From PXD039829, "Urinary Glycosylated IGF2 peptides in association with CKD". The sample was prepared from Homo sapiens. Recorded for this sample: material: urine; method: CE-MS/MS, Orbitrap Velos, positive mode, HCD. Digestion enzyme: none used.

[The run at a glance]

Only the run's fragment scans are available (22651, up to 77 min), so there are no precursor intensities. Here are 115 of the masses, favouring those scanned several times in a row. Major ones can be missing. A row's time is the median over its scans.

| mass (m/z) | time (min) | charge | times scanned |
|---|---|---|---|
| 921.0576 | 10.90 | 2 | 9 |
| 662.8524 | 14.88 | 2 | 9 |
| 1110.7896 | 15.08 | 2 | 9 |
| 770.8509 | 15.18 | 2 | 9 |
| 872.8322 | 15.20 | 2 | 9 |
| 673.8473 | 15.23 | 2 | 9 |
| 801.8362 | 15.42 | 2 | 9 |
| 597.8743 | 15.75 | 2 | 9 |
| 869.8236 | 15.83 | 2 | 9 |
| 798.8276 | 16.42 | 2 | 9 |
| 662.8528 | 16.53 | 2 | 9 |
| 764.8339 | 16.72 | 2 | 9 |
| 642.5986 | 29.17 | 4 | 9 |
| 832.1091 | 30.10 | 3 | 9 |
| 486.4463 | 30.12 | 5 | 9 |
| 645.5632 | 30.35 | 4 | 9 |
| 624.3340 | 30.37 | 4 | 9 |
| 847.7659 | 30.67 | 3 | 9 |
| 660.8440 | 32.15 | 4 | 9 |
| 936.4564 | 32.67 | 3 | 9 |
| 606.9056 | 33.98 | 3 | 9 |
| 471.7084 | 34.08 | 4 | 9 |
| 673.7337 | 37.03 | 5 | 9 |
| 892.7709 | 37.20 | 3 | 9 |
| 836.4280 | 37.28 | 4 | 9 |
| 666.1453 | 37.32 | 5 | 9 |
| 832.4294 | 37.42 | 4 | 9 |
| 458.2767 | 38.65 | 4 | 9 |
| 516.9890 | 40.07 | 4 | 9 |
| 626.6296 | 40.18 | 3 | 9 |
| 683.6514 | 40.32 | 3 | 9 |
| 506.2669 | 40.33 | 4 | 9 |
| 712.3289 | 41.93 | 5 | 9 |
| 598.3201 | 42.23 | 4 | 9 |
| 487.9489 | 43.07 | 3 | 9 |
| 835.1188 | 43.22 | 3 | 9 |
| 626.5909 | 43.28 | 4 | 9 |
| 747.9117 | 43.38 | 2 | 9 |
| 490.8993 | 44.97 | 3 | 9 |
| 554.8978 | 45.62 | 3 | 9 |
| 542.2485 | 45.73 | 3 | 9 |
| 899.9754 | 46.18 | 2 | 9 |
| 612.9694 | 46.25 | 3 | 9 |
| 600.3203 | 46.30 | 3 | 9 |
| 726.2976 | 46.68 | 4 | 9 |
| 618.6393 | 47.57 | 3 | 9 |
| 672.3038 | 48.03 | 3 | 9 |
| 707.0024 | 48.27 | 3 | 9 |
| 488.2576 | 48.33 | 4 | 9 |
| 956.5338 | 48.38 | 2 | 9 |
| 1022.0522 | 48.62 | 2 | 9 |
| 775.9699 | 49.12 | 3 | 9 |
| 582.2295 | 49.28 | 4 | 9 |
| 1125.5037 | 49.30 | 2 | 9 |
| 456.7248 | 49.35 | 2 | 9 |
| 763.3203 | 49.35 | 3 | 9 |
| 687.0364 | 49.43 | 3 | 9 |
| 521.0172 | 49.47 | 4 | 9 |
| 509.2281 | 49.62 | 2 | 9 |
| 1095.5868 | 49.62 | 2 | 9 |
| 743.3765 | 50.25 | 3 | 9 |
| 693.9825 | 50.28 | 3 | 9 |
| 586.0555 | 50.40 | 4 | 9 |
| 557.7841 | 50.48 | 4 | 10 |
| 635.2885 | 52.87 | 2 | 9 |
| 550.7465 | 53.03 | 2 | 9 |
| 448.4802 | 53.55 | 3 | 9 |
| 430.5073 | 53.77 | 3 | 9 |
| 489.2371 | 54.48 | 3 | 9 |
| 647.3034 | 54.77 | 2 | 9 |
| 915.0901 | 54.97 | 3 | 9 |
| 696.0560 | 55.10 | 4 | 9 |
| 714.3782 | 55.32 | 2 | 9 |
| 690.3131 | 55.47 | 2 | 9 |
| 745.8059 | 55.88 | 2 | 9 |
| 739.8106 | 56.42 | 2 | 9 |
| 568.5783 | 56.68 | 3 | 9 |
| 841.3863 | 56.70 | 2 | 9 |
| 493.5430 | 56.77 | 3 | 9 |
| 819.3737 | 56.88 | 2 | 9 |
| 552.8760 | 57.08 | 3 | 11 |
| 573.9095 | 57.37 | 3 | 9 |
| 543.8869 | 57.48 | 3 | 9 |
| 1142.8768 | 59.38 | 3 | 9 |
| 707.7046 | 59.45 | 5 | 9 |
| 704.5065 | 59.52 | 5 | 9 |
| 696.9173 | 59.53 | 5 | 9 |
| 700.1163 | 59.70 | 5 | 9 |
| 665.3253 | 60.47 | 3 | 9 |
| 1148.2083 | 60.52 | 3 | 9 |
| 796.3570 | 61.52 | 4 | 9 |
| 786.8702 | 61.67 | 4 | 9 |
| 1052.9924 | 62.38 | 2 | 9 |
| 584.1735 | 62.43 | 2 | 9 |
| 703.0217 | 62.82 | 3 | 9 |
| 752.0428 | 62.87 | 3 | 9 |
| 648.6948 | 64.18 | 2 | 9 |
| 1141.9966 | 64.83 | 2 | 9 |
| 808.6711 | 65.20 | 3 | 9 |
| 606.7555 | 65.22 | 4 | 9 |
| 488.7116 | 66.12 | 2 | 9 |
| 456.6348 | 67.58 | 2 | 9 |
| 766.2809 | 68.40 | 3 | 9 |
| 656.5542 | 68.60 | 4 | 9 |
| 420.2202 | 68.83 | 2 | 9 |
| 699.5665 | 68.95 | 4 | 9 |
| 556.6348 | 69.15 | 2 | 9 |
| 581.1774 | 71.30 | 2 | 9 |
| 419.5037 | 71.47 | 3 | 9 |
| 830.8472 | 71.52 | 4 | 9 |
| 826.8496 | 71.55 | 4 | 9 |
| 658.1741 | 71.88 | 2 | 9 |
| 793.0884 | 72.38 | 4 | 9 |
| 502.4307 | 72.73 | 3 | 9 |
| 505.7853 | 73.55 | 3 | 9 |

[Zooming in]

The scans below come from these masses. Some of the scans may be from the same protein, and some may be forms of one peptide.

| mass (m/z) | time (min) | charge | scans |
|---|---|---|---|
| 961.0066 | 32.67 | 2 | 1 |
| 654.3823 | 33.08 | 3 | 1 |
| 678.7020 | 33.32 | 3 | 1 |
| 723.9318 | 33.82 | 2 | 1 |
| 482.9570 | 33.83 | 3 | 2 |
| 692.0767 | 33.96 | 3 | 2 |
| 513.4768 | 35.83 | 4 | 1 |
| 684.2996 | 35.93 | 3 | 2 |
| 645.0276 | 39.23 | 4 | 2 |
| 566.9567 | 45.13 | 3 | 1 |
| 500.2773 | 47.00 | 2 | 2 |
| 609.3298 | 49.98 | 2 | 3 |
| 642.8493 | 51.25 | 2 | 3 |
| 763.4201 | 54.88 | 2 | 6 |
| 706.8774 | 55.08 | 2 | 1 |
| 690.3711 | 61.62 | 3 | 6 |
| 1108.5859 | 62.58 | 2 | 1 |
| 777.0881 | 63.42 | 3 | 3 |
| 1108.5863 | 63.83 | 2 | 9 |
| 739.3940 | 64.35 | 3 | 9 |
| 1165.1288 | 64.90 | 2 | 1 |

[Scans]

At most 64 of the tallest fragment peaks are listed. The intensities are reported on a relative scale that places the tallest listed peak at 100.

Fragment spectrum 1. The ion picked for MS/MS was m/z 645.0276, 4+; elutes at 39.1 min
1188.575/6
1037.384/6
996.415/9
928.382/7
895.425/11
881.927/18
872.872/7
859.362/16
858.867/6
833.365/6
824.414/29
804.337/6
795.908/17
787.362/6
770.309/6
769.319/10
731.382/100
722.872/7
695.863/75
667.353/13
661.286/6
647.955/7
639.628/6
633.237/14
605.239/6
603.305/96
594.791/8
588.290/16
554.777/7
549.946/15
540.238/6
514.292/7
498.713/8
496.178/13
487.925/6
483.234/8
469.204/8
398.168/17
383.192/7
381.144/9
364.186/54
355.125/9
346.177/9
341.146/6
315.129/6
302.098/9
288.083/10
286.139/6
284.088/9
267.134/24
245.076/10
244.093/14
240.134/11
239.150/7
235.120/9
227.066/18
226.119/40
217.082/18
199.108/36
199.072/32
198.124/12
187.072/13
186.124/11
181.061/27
Peptide call: EDPQGDAAQKTDTSHHDQDHPTF, very likely
Source protein: Alpha-1-antitrypsin (SERPINA1, P01009)
Peak assignments: {"y3": 364.186, "y2": 267.134, "a2": 217.082, "b2-H2O": 227.066, "y7": 859.362, "b2": 245.076, "y13++": 769.319, "y8": 996.415, "y3-H2O": 346.177, "y4-H2O": 483.234, "y8++": 498.713, "y14++": 833.365, "y11++": 661.286}

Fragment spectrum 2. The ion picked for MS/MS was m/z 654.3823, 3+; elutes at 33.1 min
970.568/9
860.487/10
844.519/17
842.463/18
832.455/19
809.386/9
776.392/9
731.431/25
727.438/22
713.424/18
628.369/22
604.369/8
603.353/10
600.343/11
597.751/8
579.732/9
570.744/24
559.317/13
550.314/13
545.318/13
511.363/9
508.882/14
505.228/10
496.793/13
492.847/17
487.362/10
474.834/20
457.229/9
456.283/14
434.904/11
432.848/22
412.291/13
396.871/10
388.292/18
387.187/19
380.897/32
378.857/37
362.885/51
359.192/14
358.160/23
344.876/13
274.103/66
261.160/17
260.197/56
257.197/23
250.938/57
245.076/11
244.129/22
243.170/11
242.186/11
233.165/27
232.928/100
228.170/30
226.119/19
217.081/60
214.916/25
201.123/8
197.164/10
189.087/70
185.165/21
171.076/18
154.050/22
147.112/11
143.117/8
Peptide call: SEGLKLVDKFLEDVKKL, near certain
Source protein: Alpha-1-antitrypsin (SERPINA1, P01009)
Peak assignments: {"a2": 189.087, "b3": 274.103, "b2": 217.081, "y2": 260.197, "y6": 731.431, "internal LED": 358.160, "b6": 628.369, "b7": 727.438, "b4": 387.187, "y3": 388.292, "b8": 842.463, "y6-H2O": 713.424, "y7": 844.519, "internal KLVD": 456.283, "a4": 359.192, "b10-H2O++": 550.314, "b10++": 559.317, "internal GLKL": 412.291, "y2-NH3": 243.170, "y2-H2O": 242.186, "y4": 487.362, "internal FLED": 505.228, "internal LEDV": 457.229, "b9": 970.568}

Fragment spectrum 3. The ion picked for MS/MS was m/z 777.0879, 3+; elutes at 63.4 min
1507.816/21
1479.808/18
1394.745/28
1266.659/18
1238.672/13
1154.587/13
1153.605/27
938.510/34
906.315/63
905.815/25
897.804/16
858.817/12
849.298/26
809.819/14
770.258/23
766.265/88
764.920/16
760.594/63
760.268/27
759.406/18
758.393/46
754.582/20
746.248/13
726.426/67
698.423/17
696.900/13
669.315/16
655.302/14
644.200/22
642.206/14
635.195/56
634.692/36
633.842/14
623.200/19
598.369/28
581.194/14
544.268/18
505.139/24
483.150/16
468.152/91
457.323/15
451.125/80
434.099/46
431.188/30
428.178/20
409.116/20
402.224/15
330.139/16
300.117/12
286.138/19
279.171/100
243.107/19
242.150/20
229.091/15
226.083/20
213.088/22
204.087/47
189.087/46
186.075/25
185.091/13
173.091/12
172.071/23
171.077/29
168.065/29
Peptide call: LRTLNQPDSQLQLTTGNGLFL, very likely
Source protein: Alpha-1-antitrypsin (SERPINA1, P01009)
Peak assignments: {"y2": 279.171, "b6": 726.426, "b8": 938.510, "b12": 1394.745, "b5": 598.369, "b10": 1153.605, "b13": 1507.816, "b11": 1266.659, "b11++": 633.842}

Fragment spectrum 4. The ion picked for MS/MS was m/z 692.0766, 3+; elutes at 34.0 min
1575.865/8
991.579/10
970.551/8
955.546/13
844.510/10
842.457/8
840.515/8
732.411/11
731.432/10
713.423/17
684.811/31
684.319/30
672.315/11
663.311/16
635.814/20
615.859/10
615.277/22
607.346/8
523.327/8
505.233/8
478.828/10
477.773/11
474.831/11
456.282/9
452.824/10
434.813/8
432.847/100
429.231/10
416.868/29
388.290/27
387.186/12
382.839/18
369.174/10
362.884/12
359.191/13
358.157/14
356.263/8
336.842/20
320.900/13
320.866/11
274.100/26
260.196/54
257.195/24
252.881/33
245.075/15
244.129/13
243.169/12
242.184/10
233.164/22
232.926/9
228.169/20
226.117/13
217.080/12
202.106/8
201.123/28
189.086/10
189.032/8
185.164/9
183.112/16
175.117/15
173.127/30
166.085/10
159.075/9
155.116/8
Relative to scan 2, the neutral mass is about 113.08 Da heavier. Shared peaks include scan 2's y2, y3, y6 and y7. Moved by the same mass, divided by the ion's charge: scan 2's b3 to 387.186 (b4 here), b7 to 840.515 (b8 here), b8 to 955.546 (b9 here), b10++ to 615.859 (b11++ here).
Peptide call: LSEGLKLVDKFLEDVKKL, near certain
Source protein: Alpha-1-antitrypsin (SERPINA1, P01009)
Peak assignments: {"y2": 260.196, "a2": 173.127, "b2": 201.123, "y3": 388.290, "internal SEG": 274.100, "y6-H2O": 713.423, "b2-H2O": 183.112, "internal LED": 358.157, "b9": 955.546, "a4": 359.191, "b4": 387.186, "y2-NH3": 243.169, "b11++": 615.859, "y2-H2O": 242.184, "y7": 844.510, "y6": 731.432, "b4-H2O": 369.174, "y8": 991.579, "internal KLVD": 456.282, "b11-NH3++": 607.346, "b8": 840.515, "internal VKK": 356.263}

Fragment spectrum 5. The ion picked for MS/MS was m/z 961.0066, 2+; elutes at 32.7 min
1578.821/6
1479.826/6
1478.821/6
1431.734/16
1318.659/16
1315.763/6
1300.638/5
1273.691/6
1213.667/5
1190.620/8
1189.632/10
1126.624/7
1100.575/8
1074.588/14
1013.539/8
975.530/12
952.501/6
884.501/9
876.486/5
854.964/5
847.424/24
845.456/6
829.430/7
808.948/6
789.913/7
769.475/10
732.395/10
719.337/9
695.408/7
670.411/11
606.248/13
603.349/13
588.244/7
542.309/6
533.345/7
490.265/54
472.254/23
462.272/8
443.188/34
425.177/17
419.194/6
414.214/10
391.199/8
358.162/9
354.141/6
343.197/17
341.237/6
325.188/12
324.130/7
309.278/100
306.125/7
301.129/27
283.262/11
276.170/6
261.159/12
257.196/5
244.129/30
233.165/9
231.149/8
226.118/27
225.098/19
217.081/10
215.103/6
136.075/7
Peptide call: VDKFLEDVKKLYHSEA, near certain
Source protein: Alpha-1-antitrypsin (SERPINA1, P01009)
Peak assignments: {"b4": 490.265, "y4": 443.188, "internal DK": 244.129, "internal YH": 301.129, "b7": 847.424, "b4-H2O": 472.254, "internal HS": 225.098, "b3": 343.197, "y4-H2O": 425.177, "y12": 1431.734, "y11": 1318.659, "b9": 1074.588, "y5": 606.248, "b5": 603.349, "b3-H2O": 325.188, "y8": 975.530, "internal FL": 261.159, "y10": 1189.632, "b6": 732.395, "internal SE": 217.081, "internal LYH": 414.214, "y6": 719.337, "internal LED": 358.162, "internal FL-CO": 233.165, "internal DKF": 391.199, "a4": 462.272, "internal KKLY": 533.345, "y7-H2O": 829.430, "imm Y": 136.075, "y13++": 789.913, "y3": 306.125, "y5-H2O": 588.244, "b2": 215.103, "internal HSE": 354.141, "y13": 1578.821, "b12 isotope": 1479.826, "y14-NH3++": 845.456, "b12": 1478.821, "prec-NH3++": 952.501, "internal KF": 276.170, "internal KLYH": 542.309, "b11": 1315.763, "internal KK": 257.196, "y11-H2O": 1300.638}

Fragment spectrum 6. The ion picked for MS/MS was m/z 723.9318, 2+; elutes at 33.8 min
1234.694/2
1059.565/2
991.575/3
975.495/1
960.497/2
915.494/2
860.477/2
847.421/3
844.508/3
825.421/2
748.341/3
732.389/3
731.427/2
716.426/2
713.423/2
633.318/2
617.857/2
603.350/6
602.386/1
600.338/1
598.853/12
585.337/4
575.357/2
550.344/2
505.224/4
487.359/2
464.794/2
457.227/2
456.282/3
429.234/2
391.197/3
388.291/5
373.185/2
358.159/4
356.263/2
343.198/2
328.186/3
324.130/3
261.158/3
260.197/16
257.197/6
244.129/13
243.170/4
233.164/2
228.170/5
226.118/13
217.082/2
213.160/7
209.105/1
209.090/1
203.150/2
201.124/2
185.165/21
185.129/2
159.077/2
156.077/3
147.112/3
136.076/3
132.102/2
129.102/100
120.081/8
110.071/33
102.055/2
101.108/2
Against scan 2, this peptide measures about 514.28 Da lighter. Recurring here: that scan's y2, y3, y4, y6 and y7. Shifted by that mass: scan 2's b7 to 213.160 (b2 here), b8 to 328.186 (b3 here), b9 to 456.282 (b4 here).
Peptide call: LVDKFLEDVKKL, near certain
Source protein: Alpha-1-antitrypsin (SERPINA1, P01009)
Peak assignments: {"a2": 185.165, "y2": 260.197, "imm F": 120.081, "b2": 213.160, "b5": 603.350, "y3": 388.291, "y2-NH3": 243.170, "internal LED": 358.159, "b5-H2O": 585.337, "internal FLED": 505.224, "y7": 844.508, "b3": 328.186, "internal DKF": 391.197, "y8": 991.575, "b4": 456.282, "y10": 1234.694, "y4": 487.359, "b8": 960.497, "b6": 716.426, "imm K": 101.108, "y1": 132.102, "b9": 1059.565, "y6": 731.427, "y10++": 617.857, "internal VKK": 356.263, "y6-H2O": 713.423, "internal LEDV": 457.227, "a5": 575.357, "imm E": 102.055, "internal VDK": 343.198, "y5": 602.386}

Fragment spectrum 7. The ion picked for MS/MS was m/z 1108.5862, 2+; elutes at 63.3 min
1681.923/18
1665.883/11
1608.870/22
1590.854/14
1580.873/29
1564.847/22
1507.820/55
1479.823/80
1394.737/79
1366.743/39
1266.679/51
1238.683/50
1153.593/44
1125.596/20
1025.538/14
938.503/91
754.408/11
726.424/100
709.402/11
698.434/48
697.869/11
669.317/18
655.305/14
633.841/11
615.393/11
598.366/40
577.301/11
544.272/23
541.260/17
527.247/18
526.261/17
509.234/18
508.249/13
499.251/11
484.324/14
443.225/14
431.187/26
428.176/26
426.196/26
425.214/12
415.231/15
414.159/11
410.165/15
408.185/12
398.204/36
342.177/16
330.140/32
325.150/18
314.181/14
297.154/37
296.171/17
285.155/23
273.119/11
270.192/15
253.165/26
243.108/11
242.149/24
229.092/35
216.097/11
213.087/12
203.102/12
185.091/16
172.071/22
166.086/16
Compared with scan 3, this peptide measures about 113.08 Da lighter. The peaks in common include scan 3's b5, b6, b8, b10, b11, b11++, b12 and b13. Moved by the same mass: that scan's y2 to 166.086 (y1 here).
Peptide call: LRTLNQPDSQLQLTTGNGLF, near certain
Source protein: Alpha-1-antitrypsin (SERPINA1, P01009)
Peak assignments: {"b6": 726.424, "b8": 938.503, "a13": 1479.823, "b12": 1394.737, "b13": 1507.820, "b11": 1266.679, "a11": 1238.683, "a6": 698.434, "b10": 1153.593, "b5": 598.366, "a12": 1366.743, "internal GNG": 229.092, "internal TGNG": 330.140, "a14": 1580.873, "b2-NH3": 253.165, "internal QPDS": 428.176, "internal NGL": 285.155, "b14": 1608.870, "a10": 1125.596, "internal PDSQLQ": 669.317, "internal PDSQL": 541.260, "internal GNGL": 342.177, "y1": 166.086, "b2": 270.192, "b4": 484.324, "b9": 1025.538, "b14-H2O": 1590.854, "b10++": 577.301, "b6-NH3": 709.402, "b11++": 633.841, "internal TGN": 273.119, "b12++": 697.869, "b13++": 754.408}

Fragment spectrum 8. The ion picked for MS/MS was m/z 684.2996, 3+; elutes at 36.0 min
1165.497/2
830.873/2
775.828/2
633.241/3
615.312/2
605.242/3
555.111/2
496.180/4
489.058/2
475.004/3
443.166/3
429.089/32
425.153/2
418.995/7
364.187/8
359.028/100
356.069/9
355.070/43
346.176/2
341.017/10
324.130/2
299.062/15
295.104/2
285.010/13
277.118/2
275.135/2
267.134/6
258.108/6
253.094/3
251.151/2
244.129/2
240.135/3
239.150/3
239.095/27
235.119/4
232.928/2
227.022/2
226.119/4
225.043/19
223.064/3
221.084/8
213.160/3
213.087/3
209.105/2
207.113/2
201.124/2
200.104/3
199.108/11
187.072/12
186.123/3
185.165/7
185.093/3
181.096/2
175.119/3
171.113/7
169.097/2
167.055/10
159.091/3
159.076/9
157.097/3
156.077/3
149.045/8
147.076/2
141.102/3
Peptide call: DAAQKTDTSHHDQDHPTF, very likely
Source protein: Alpha-1-antitrypsin (SERPINA1, P01009)
Peak assignments: {"b2": 187.072, "a2": 159.076, "y3": 364.187, "b3": 258.108, "y2": 267.134, "b14++": 775.828, "y3-H2O": 346.176, "b6": 615.312}

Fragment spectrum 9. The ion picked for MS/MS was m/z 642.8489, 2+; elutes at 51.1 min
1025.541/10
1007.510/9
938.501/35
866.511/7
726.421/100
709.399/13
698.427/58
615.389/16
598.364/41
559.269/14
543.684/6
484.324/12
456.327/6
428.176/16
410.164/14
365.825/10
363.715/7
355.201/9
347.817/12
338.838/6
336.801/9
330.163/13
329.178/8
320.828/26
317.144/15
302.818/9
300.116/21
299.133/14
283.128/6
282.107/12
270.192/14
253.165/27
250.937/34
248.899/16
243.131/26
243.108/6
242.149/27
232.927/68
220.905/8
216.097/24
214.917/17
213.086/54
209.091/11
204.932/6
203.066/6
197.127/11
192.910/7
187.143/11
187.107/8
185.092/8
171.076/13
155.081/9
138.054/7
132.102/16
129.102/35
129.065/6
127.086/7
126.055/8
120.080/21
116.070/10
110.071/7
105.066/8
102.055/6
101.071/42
Compared with scan 7, this peptide measures about 931.47 Da lighter. Recurring here: that scan's b2, b4, b5, b6, b8 and b9.
Peptide call: LRTLNQPDSQL, near certain
Source protein: Alpha-1-antitrypsin (SERPINA1, P01009)
Peak assignments: {"b6": 726.421, "a6": 698.427, "imm Q": 101.071, "b5": 598.364, "b8": 938.501, "b2-NH3": 253.165, "y2-H2O": 242.149, "y2-NH3": 243.131, "internal PDS": 300.116, "y1": 132.102, "internal QPDS": 428.176, "y5": 559.269, "b2": 270.192, "b6-NH3": 709.399, "y3-NH3": 330.163, "internal PDS-H2O": 282.107, "b4": 484.324, "b9": 1025.541, "b6-NH3++": 355.201, "y3-H2O": 329.178, "b6++": 363.715, "a4": 456.327}

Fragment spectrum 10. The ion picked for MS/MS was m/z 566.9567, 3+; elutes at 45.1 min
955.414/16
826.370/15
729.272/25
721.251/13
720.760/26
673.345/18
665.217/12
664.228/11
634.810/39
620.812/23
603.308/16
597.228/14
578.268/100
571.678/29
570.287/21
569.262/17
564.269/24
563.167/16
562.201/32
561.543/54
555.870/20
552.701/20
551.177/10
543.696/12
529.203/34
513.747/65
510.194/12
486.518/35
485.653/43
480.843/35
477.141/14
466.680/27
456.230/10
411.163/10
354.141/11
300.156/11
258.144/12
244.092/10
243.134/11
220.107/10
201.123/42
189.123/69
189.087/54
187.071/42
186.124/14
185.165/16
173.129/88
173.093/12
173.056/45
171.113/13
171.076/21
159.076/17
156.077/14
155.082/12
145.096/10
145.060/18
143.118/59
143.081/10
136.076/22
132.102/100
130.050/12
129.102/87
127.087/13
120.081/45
Peptide call: SLGTKADTHDEILEGL, near certain
Source protein: Alpha-1-antitrypsin (SERPINA1, P01009)
Peak assignments: {"y1": 132.102, "b11++": 578.268, "a2": 173.129, "y2": 189.123, "b10++": 513.747, "b2": 201.123, "b12++": 634.810, "b7": 673.345, "b11-H2O++": 569.262, "y2-H2O": 171.113, "b3": 258.144, "y3-H2O": 300.156, "internal DTH": 354.141, "b9++": 456.230}

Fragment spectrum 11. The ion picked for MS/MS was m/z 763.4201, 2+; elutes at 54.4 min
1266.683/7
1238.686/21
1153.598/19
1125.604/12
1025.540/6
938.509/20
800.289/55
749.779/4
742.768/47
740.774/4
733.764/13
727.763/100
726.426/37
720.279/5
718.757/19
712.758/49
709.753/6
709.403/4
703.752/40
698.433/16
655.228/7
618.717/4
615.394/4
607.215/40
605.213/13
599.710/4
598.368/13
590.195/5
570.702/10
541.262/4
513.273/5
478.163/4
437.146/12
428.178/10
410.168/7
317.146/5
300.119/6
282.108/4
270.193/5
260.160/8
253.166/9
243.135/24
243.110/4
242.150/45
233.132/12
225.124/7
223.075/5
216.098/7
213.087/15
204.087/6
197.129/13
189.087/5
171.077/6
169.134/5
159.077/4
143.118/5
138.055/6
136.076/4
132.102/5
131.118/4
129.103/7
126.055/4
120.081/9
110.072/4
Compared with scan 9, the neutral mass is about 241.14 Da heavier. Shared peaks include scan 9's b2, b5, b6, b8, b9 and y1.
Peptide call: LRTLNQPDSQLQL, near certain
Source protein: Alpha-1-antitrypsin (SERPINA1, P01009)
Peak assignments: {"y2-H2O": 242.150, "b6": 726.426, "y2-NH3": 243.135, "a11": 1238.686, "b8": 938.509, "b10": 1153.598, "a6": 698.433, "b5": 598.368, "a10": 1125.604, "b2-NH3": 253.166, "y2": 260.160, "b11": 1266.683, "b9": 1025.540, "b9++": 513.273, "b2": 270.193, "y1": 132.102, "b6-NH3": 709.403}

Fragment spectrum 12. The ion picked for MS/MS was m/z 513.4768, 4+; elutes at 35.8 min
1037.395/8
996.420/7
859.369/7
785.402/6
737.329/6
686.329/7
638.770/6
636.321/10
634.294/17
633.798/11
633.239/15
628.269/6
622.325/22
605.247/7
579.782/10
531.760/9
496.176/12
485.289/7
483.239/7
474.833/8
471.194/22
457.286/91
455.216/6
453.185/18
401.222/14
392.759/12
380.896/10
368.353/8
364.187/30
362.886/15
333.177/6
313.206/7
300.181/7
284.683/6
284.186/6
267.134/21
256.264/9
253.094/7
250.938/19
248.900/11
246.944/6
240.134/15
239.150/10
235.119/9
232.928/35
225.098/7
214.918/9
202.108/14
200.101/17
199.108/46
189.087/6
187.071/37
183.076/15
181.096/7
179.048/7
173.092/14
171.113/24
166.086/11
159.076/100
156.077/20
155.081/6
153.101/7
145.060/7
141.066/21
The same neutral mass as scan 8, in a different charge state and at about the same time. The peaks in common include scan 8's b2, y2 and y3.
Peptide call: DAAQKTDTSHHDQDHPTF, very likely
Source protein: Alpha-1-antitrypsin (SERPINA1, P01009)
Peak assignments: {"a2": 159.076, "b2": 187.071, "y3": 364.187, "y2": 267.134, "internal HDQD": 496.176, "y1": 166.086, "y4-H2O": 483.239, "y8": 996.420}

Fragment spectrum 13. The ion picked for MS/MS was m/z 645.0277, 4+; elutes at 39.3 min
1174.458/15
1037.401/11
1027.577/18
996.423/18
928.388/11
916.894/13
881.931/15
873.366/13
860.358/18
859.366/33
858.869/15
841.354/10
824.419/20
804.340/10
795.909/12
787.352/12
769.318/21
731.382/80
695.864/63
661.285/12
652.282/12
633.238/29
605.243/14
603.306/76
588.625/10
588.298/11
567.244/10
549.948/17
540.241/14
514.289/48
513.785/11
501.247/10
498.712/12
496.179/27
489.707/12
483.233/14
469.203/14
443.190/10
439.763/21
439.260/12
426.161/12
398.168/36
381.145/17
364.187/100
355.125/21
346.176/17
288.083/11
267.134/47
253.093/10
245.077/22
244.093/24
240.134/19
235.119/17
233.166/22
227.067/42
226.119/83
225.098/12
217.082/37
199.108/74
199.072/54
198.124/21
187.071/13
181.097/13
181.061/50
Same precursor as scan 1 and at about the same time. The peaks in common include scan 1's b2, y2, y3, y7, y8, y8++, y11++ and y13++.
Peptide call: EDPQGDAAQKTDTSHHDQDHPTF, very likely
Source protein: Alpha-1-antitrypsin (SERPINA1, P01009)
Peak assignments: {"y3": 364.187, "y2": 267.134, "b2-H2O": 227.067, "a2": 217.082, "internal DPQG": 398.168, "y7": 859.366, "internal HDQD": 496.179, "internal GDA": 244.093, "b2": 245.077, "y13++": 769.318, "y8": 996.423, "y3-H2O": 346.176, "y4-H2O": 483.233, "internal PQGDA": 469.203, "internal PQGDAA": 540.241, "y11++": 661.285, "y8-H2O++": 489.707, "y8++": 498.712, "y11-H2O++": 652.282, "y7-H2O": 841.354, "y4": 501.247, "y9++": 567.244}

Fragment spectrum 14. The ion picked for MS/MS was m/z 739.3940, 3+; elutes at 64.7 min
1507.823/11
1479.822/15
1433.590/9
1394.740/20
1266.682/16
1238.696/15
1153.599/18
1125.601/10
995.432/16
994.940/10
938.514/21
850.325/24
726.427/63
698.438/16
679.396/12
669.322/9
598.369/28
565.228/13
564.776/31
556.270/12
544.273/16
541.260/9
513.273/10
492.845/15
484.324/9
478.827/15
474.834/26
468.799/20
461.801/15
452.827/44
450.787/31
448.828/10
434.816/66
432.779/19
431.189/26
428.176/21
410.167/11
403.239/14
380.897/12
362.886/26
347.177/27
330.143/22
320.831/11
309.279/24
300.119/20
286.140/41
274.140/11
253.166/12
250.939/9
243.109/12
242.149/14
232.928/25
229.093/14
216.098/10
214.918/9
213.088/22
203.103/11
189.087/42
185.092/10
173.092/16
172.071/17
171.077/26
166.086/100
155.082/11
Same neutral mass as scan 7, at another charge. The peaks in common include that scan's b5, b6, b8, b10, b11, b12, b13 and y1.
Peptide call: LRTLNQPDSQLQLTTGNGLF, near certain
Source protein: Alpha-1-antitrypsin (SERPINA1, P01009)
Peak assignments: {"y1": 166.086, "b6": 726.427, "b5": 598.369, "internal TGNG": 330.143, "internal QPDS": 428.176, "b8": 938.514, "internal PDS": 300.119, "b12": 1394.740, "b10": 1153.599, "b11": 1266.682, "a13": 1479.822, "b7-H2O++": 403.239, "internal GNG": 229.093, "b2-NH3": 253.166, "b13": 1507.823, "a10": 1125.601, "b9++": 513.273, "b4": 484.324, "internal PDSQLQ": 669.322, "internal PDSQL": 541.260}

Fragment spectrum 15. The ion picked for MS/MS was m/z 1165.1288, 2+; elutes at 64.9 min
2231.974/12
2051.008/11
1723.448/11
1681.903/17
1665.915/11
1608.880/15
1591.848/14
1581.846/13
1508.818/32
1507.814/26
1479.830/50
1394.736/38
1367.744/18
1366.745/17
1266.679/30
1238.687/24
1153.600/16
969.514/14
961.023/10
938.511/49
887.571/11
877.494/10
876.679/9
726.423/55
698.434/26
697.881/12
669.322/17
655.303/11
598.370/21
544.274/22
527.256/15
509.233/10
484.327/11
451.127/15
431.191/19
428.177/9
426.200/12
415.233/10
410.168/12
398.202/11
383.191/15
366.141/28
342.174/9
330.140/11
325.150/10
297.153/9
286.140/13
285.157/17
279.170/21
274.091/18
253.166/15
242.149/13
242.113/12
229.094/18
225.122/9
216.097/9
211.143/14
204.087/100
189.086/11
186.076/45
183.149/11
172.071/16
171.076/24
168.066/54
Same neutral mass as scan 3, in a different charge state. The peaks in common include scan 3's b5, b6, b8, b10, b11, b12, b13 and y2.
Peptide call: LRTLNQPDSQLQLTTGNGLFL, near certain
Source protein: Alpha-1-antitrypsin (SERPINA1, P01009)
Peak assignments: {"b6": 726.423, "a13": 1479.830, "b8": 938.511, "b12": 1394.736, "b13 isotope": 1508.818, "b11": 1266.679, "b13": 1507.814, "a6": 698.434, "a11": 1238.687, "y2": 279.170, "b5": 598.370, "a12 isotope": 1367.744, "internal GNG": 229.094, "internal NGL": 285.157, "internal PDSQLQ": 669.322, "a12": 1366.745, "b10": 1153.600, "b2-NH3": 253.166, "b14": 1608.880, "b18++": 969.514, "b14-NH3": 1591.848, "b12++": 697.881, "b4": 484.327, "internal TGNG": 330.140, "internal QPDS": 428.177}

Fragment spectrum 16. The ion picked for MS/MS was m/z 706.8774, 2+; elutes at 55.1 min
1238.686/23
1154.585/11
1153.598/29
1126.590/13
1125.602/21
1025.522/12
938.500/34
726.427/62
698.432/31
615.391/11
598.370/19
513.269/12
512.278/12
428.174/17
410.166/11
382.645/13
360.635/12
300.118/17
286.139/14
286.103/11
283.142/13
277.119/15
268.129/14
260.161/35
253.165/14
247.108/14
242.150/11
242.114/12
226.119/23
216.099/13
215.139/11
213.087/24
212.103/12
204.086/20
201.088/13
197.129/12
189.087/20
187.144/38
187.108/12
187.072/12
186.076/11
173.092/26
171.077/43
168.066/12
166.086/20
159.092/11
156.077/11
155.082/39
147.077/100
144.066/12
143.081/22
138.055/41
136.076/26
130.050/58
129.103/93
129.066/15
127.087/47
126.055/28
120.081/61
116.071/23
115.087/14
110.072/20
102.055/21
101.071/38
Relative to scan 11, this peptide measures about 113.09 Da lighter. The peaks in common include scan 11's b5, b6, b8, b9++ and b10. Moved by the same mass: that scan's y2 to 147.077 (y1 here).
Peptide call: LRTLNQPDSQLQ, near certain
Source protein: Alpha-1-antitrypsin (SERPINA1, P01009)
Peak assignments: {"y1": 147.077, "b6": 726.427, "y1-NH3": 130.050, "imm Q": 101.071, "y2": 260.161, "b8": 938.500, "a6": 698.432, "b10": 1153.598, "a10": 1125.602, "b5": 598.370, "internal PDS": 300.118, "y1-H2O": 129.066, "b2-NH3": 253.165, "b9++": 513.269, "y2-H2O": 242.150}

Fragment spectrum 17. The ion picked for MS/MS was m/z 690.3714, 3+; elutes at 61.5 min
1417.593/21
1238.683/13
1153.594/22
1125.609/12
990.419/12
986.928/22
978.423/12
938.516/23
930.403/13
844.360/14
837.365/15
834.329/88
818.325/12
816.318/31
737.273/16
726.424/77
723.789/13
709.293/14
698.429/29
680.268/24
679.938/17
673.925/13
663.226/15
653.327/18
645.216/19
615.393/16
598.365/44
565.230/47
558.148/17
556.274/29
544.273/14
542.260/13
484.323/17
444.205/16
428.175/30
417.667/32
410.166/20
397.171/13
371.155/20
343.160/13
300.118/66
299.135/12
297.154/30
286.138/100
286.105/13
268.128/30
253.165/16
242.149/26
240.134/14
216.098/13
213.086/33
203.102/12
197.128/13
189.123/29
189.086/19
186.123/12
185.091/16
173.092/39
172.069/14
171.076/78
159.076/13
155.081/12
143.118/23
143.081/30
Against scan 7, the neutral mass is about 147.07 Da lighter. The peaks in common include scan 7's b4, b5, b6 and b10.
Peptide call: LRTLNQPDSQLQLTTGNGL, very likely
Source protein: Alpha-1-antitrypsin (SERPINA1, P01009)
Peak assignments: {"y3-NH3": 286.138, "b6": 726.424, "internal PDS": 300.118, "b5": 598.365, "internal QPDS": 428.175, "a6": 698.429, "y2": 189.123, "b10": 1153.594, "b4": 484.323, "b2-NH3": 253.165, "y5-NH3": 444.205, "y6-H2O": 544.273, "y4-NH3": 343.160, "b3++": 186.123}

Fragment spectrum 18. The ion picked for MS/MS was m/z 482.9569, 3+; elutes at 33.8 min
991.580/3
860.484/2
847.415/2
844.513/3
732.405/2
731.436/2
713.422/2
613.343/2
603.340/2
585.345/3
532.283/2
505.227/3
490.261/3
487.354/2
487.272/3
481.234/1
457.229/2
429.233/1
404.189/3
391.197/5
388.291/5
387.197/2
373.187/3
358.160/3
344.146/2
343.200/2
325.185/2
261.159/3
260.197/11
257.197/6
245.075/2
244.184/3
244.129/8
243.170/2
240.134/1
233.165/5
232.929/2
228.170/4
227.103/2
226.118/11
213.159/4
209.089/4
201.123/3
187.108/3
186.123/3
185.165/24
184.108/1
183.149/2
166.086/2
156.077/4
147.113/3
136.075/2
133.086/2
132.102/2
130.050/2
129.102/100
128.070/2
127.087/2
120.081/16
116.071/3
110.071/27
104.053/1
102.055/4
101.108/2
The same neutral mass as scan 6, at another charge and at about the same time. Recurring here: scan 6's b2, y1, y2, y3, y6, y7 and y8.
Peptide call: LVDKFLEDVKKL, near certain
Source protein: Alpha-1-antitrypsin (SERPINA1, P01009)
Peak assignments: {"a2": 185.165, "imm F": 120.081, "y2": 260.197, "y3": 388.291, "internal DKF": 391.197, "b2": 213.159, "imm E": 102.055, "internal LED": 358.160, "y7": 844.513, "internal FLED": 505.227, "y4++": 244.184, "b5-H2O": 585.345, "y8": 991.580, "y6": 731.436, "y1": 132.102, "y2-NH3": 243.170, "internal VDK": 343.200, "y6-H2O": 713.422, "internal EDV": 344.146, "internal LEDV": 457.229, "imm K": 101.108}

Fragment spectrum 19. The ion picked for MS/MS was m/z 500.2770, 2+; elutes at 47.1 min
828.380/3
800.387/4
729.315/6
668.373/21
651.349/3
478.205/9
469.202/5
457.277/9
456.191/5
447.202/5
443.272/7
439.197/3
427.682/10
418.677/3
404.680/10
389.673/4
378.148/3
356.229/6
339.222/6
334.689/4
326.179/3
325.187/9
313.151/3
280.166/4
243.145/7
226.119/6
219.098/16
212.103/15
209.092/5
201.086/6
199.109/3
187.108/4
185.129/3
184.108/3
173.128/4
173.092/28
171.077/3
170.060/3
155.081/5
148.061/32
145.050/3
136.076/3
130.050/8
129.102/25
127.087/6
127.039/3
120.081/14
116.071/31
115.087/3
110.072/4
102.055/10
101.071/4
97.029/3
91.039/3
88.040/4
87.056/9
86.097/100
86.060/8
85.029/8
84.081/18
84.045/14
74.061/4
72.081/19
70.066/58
Peptide call: NKITPNLAE, very likely
Source protein: Alpha-1-antitrypsin (SERPINA1, P01009)
Peak assignments: {"imm L/I": 86.097, "imm P": 70.066, "y1": 148.061, "b6": 668.373, "imm K-NH3": 84.081, "y2": 219.098, "internal PN": 212.103, "imm E-H2O": 84.045, "imm E": 102.055, "b4": 457.277, "internal PNL": 325.187, "a1": 87.056, "y1-H2O": 130.050, "b2": 243.145, "b3": 356.229, "b2-NH3": 226.119, "y2-H2O": 201.086, "imm T": 74.061, "b6++": 334.689, "b6-NH3++": 326.179, "internal TPN": 313.151, "internal LA": 185.129, "b6-NH3": 651.349, "internal TP": 199.109, "internal PN-CO": 184.108}

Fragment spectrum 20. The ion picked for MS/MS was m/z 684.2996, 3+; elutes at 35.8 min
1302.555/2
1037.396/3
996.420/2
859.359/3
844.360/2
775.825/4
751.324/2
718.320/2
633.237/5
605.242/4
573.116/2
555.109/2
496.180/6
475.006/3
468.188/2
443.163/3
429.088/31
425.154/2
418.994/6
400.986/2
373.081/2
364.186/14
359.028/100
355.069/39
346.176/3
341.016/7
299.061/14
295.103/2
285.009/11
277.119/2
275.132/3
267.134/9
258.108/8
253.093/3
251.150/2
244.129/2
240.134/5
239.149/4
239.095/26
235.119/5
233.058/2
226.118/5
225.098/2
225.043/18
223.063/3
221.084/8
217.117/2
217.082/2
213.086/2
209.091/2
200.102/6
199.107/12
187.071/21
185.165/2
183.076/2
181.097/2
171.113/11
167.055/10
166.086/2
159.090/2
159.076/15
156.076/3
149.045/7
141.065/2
Same precursor as scan 8 and at about the same time. The peaks in common include scan 8's b2, b3, b14++, y2 and y3.
Peptide call: DAAQKTDTSHHDQDHPTF, near certain
Source protein: Alpha-1-antitrypsin (SERPINA1, P01009)
Peak assignments: {"b2": 187.071, "a2": 159.076, "y3": 364.186, "y2": 267.134, "b3": 258.108, "b14++": 775.825, "y3-H2O": 346.176, "y7": 859.359, "y1": 166.086, "b13++": 718.320, "y8": 996.420, "b15++": 844.360}

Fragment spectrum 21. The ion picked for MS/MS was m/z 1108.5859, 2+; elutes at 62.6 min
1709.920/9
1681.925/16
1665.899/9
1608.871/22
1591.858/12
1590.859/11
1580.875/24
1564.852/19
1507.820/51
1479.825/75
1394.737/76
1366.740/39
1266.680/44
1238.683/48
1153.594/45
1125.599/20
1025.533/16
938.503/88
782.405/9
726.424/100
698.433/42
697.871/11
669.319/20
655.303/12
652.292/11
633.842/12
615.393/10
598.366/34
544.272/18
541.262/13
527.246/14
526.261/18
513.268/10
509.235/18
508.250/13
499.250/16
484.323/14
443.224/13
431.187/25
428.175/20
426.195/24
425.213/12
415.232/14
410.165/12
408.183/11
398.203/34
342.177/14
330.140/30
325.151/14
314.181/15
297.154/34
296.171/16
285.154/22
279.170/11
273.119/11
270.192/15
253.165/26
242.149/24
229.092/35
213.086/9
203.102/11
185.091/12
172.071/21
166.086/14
The same precursor as scan 7. Shared peaks include scan 7's b10, b11, b11++, b12, b12++, b13, b14 and y1.
Peptide call: LRTLNQPDSQLQLTTGNGLF, near certain
Source protein: Alpha-1-antitrypsin (SERPINA1, P01009)
Peak assignments: {"b6": 726.424, "b8": 938.503, "b12": 1394.737, "a13": 1479.825, "b13": 1507.820, "a11": 1238.683, "b10": 1153.594, "b11": 1266.680, "a6": 698.433, "a12": 1366.740, "internal GNG": 229.092, "b5": 598.366, "internal TGNG": 330.140, "b2-NH3": 253.165, "a14": 1580.875, "internal QL": 242.149, "internal NGL": 285.154, "b14": 1608.871, "internal GN": 172.071, "internal QPDS": 428.175, "internal PDSQLQ": 669.319, "a10": 1125.599, "b9": 1025.533, "a15": 1681.925, "b2": 270.192, "internal GNGL": 342.177, "b4": 484.323, "y1": 166.086, "internal PDSQL": 541.262, "b14-H2O isotope": 1591.858, "b11++": 633.842, "internal PD-CO": 185.091, "b14-H2O": 1590.859, "b12++": 697.871, "internal TT": 203.102, "y2": 279.170, "internal TGN": 273.119, "b15": 1709.920, "internal PD": 213.086}

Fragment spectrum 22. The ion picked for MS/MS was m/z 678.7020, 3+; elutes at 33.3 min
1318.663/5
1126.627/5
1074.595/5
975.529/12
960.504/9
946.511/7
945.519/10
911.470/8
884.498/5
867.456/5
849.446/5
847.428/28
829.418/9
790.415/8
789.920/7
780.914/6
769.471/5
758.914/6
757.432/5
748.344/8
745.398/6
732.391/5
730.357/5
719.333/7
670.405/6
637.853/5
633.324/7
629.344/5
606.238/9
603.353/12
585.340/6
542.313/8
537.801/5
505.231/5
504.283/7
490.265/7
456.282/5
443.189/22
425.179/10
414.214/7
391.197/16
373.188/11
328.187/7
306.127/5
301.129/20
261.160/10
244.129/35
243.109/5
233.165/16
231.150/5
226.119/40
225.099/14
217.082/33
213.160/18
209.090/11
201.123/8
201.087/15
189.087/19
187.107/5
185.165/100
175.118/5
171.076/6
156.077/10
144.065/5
Compared with scan 5, the neutral mass is about 113.09 Da heavier. Shared peaks include scan 5's y3, y4, y6, y8 and y11. Moved by the same mass: that scan's b2 to 328.187 (b3 here), b3 to 456.282 (b4 here), b4 to 603.353 (b5 here), b7 to 960.504 (b8 here).
Peptide call: LVDKFLEDVKKLYHSEA, near certain
Source protein: Alpha-1-antitrypsin (SERPINA1, P01009)
Peak assignments: {"a2": 185.165, "internal DK": 244.129, "internal SE": 217.082, "y7": 847.428, "y4": 443.189, "internal YH": 301.129, "internal SE-CO": 189.087, "b2": 213.160, "internal DKF": 391.197, "internal FL-CO": 233.165, "y2-H2O": 201.087, "internal HS": 225.099, "b5": 603.353, "y8": 975.529, "internal FL": 261.160, "y4-H2O": 425.179, "b8": 960.504, "y7-H2O": 829.418, "y15++": 911.470, "internal KLYH": 542.313, "b3": 328.187, "internal LYH": 414.214, "y6": 719.333, "internal DKFL": 504.283, "internal VDKF": 490.265, "b5-H2O": 585.340, "y13-H2O++": 780.914, "y3": 306.127, "y9++": 537.801, "internal FLED": 505.231, "b4": 456.282, "y11": 1318.663, "y9": 1074.595}

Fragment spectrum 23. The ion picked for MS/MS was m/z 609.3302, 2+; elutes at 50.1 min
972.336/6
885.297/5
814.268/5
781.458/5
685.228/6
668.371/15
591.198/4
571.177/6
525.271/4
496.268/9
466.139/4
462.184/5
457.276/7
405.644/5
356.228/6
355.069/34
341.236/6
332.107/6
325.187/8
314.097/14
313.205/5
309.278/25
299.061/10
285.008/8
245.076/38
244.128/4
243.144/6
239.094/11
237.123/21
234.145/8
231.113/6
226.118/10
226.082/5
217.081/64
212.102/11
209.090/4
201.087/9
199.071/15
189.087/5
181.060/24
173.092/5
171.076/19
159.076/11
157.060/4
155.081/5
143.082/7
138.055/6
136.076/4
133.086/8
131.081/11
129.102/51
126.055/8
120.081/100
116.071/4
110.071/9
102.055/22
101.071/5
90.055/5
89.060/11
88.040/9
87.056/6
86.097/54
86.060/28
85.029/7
Relative to scan 19, the neutral mass is about 218.11 Da heavier. Recurring here: that scan's b2, b3, b4 and b6.
Peptide call: NKITPNLAEFA, very likely
Source protein: Alpha-1-antitrypsin (SERPINA1, P01009)
Peak assignments: {"imm F": 120.081, "imm L/I": 86.097, "imm E": 102.055, "y2": 237.123, "b6": 668.371, "b2-NH3": 226.118, "internal PNL": 325.187, "b4": 457.276, "b2": 243.144, "a1": 87.056, "b3": 356.228, "y1": 90.055, "b7": 781.458}

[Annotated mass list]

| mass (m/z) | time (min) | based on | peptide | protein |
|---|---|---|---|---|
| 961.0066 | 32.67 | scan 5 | VDKFLEDVKKLYHSEA | SERPINA1 |
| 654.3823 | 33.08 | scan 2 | SEGLKLVDKFLEDVKKL | SERPINA1 |
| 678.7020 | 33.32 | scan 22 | LVDKFLEDVKKLYHSEA | SERPINA1 |
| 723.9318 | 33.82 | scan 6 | LVDKFLEDVKKL | SERPINA1 |
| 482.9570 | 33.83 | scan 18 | LVDKFLEDVKKL | SERPINA1 |
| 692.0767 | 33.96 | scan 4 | LSEGLKLVDKFLEDVKKL | SERPINA1 |
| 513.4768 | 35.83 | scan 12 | DAAQKTDTSHHDQDHPTF | SERPINA1 |
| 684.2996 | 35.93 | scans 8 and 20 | DAAQKTDTSHHDQDHPTF | SERPINA1 |
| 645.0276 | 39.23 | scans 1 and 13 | EDPQGDAAQKTDTSHHDQDHPTF | SERPINA1 |
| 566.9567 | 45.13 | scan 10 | SLGTKADTHDEILEGL | SERPINA1 |
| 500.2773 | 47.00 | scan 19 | NKITPNLAE | SERPINA1 |
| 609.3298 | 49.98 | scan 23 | NKITPNLAEFA | SERPINA1 |
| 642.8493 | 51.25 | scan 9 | LRTLNQPDSQL | SERPINA1 |
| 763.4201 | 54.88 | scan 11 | LRTLNQPDSQLQL | SERPINA1 |
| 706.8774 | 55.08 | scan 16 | LRTLNQPDSQLQ | SERPINA1 |
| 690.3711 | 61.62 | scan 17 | LRTLNQPDSQLQLTTGNGL | SERPINA1 |
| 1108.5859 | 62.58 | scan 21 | LRTLNQPDSQLQLTTGNGLF | SERPINA1 |
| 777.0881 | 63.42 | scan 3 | LRTLNQPDSQLQLTTGNGLFL | SERPINA1 |
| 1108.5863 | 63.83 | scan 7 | LRTLNQPDSQLQLTTGNGLF | SERPINA1 |
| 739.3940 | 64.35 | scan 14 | LRTLNQPDSQLQLTTGNGLF | SERPINA1 |
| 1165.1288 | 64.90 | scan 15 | LRTLNQPDSQLQLTTGNGLFL | SERPINA1 |

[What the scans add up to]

- Scans 1, 2, 3, 4, 5, 6, 7, 8, 9, 10, 11, 12, 13, 14, 15, 16, 17, 18, 19, 20, 21, 22 and 23: 16 peptides of Alpha-1-antitrypsin (SERPINA1, P01009). These scans cover residues 25-58, 89-104 and 124-166 of its 418 residues.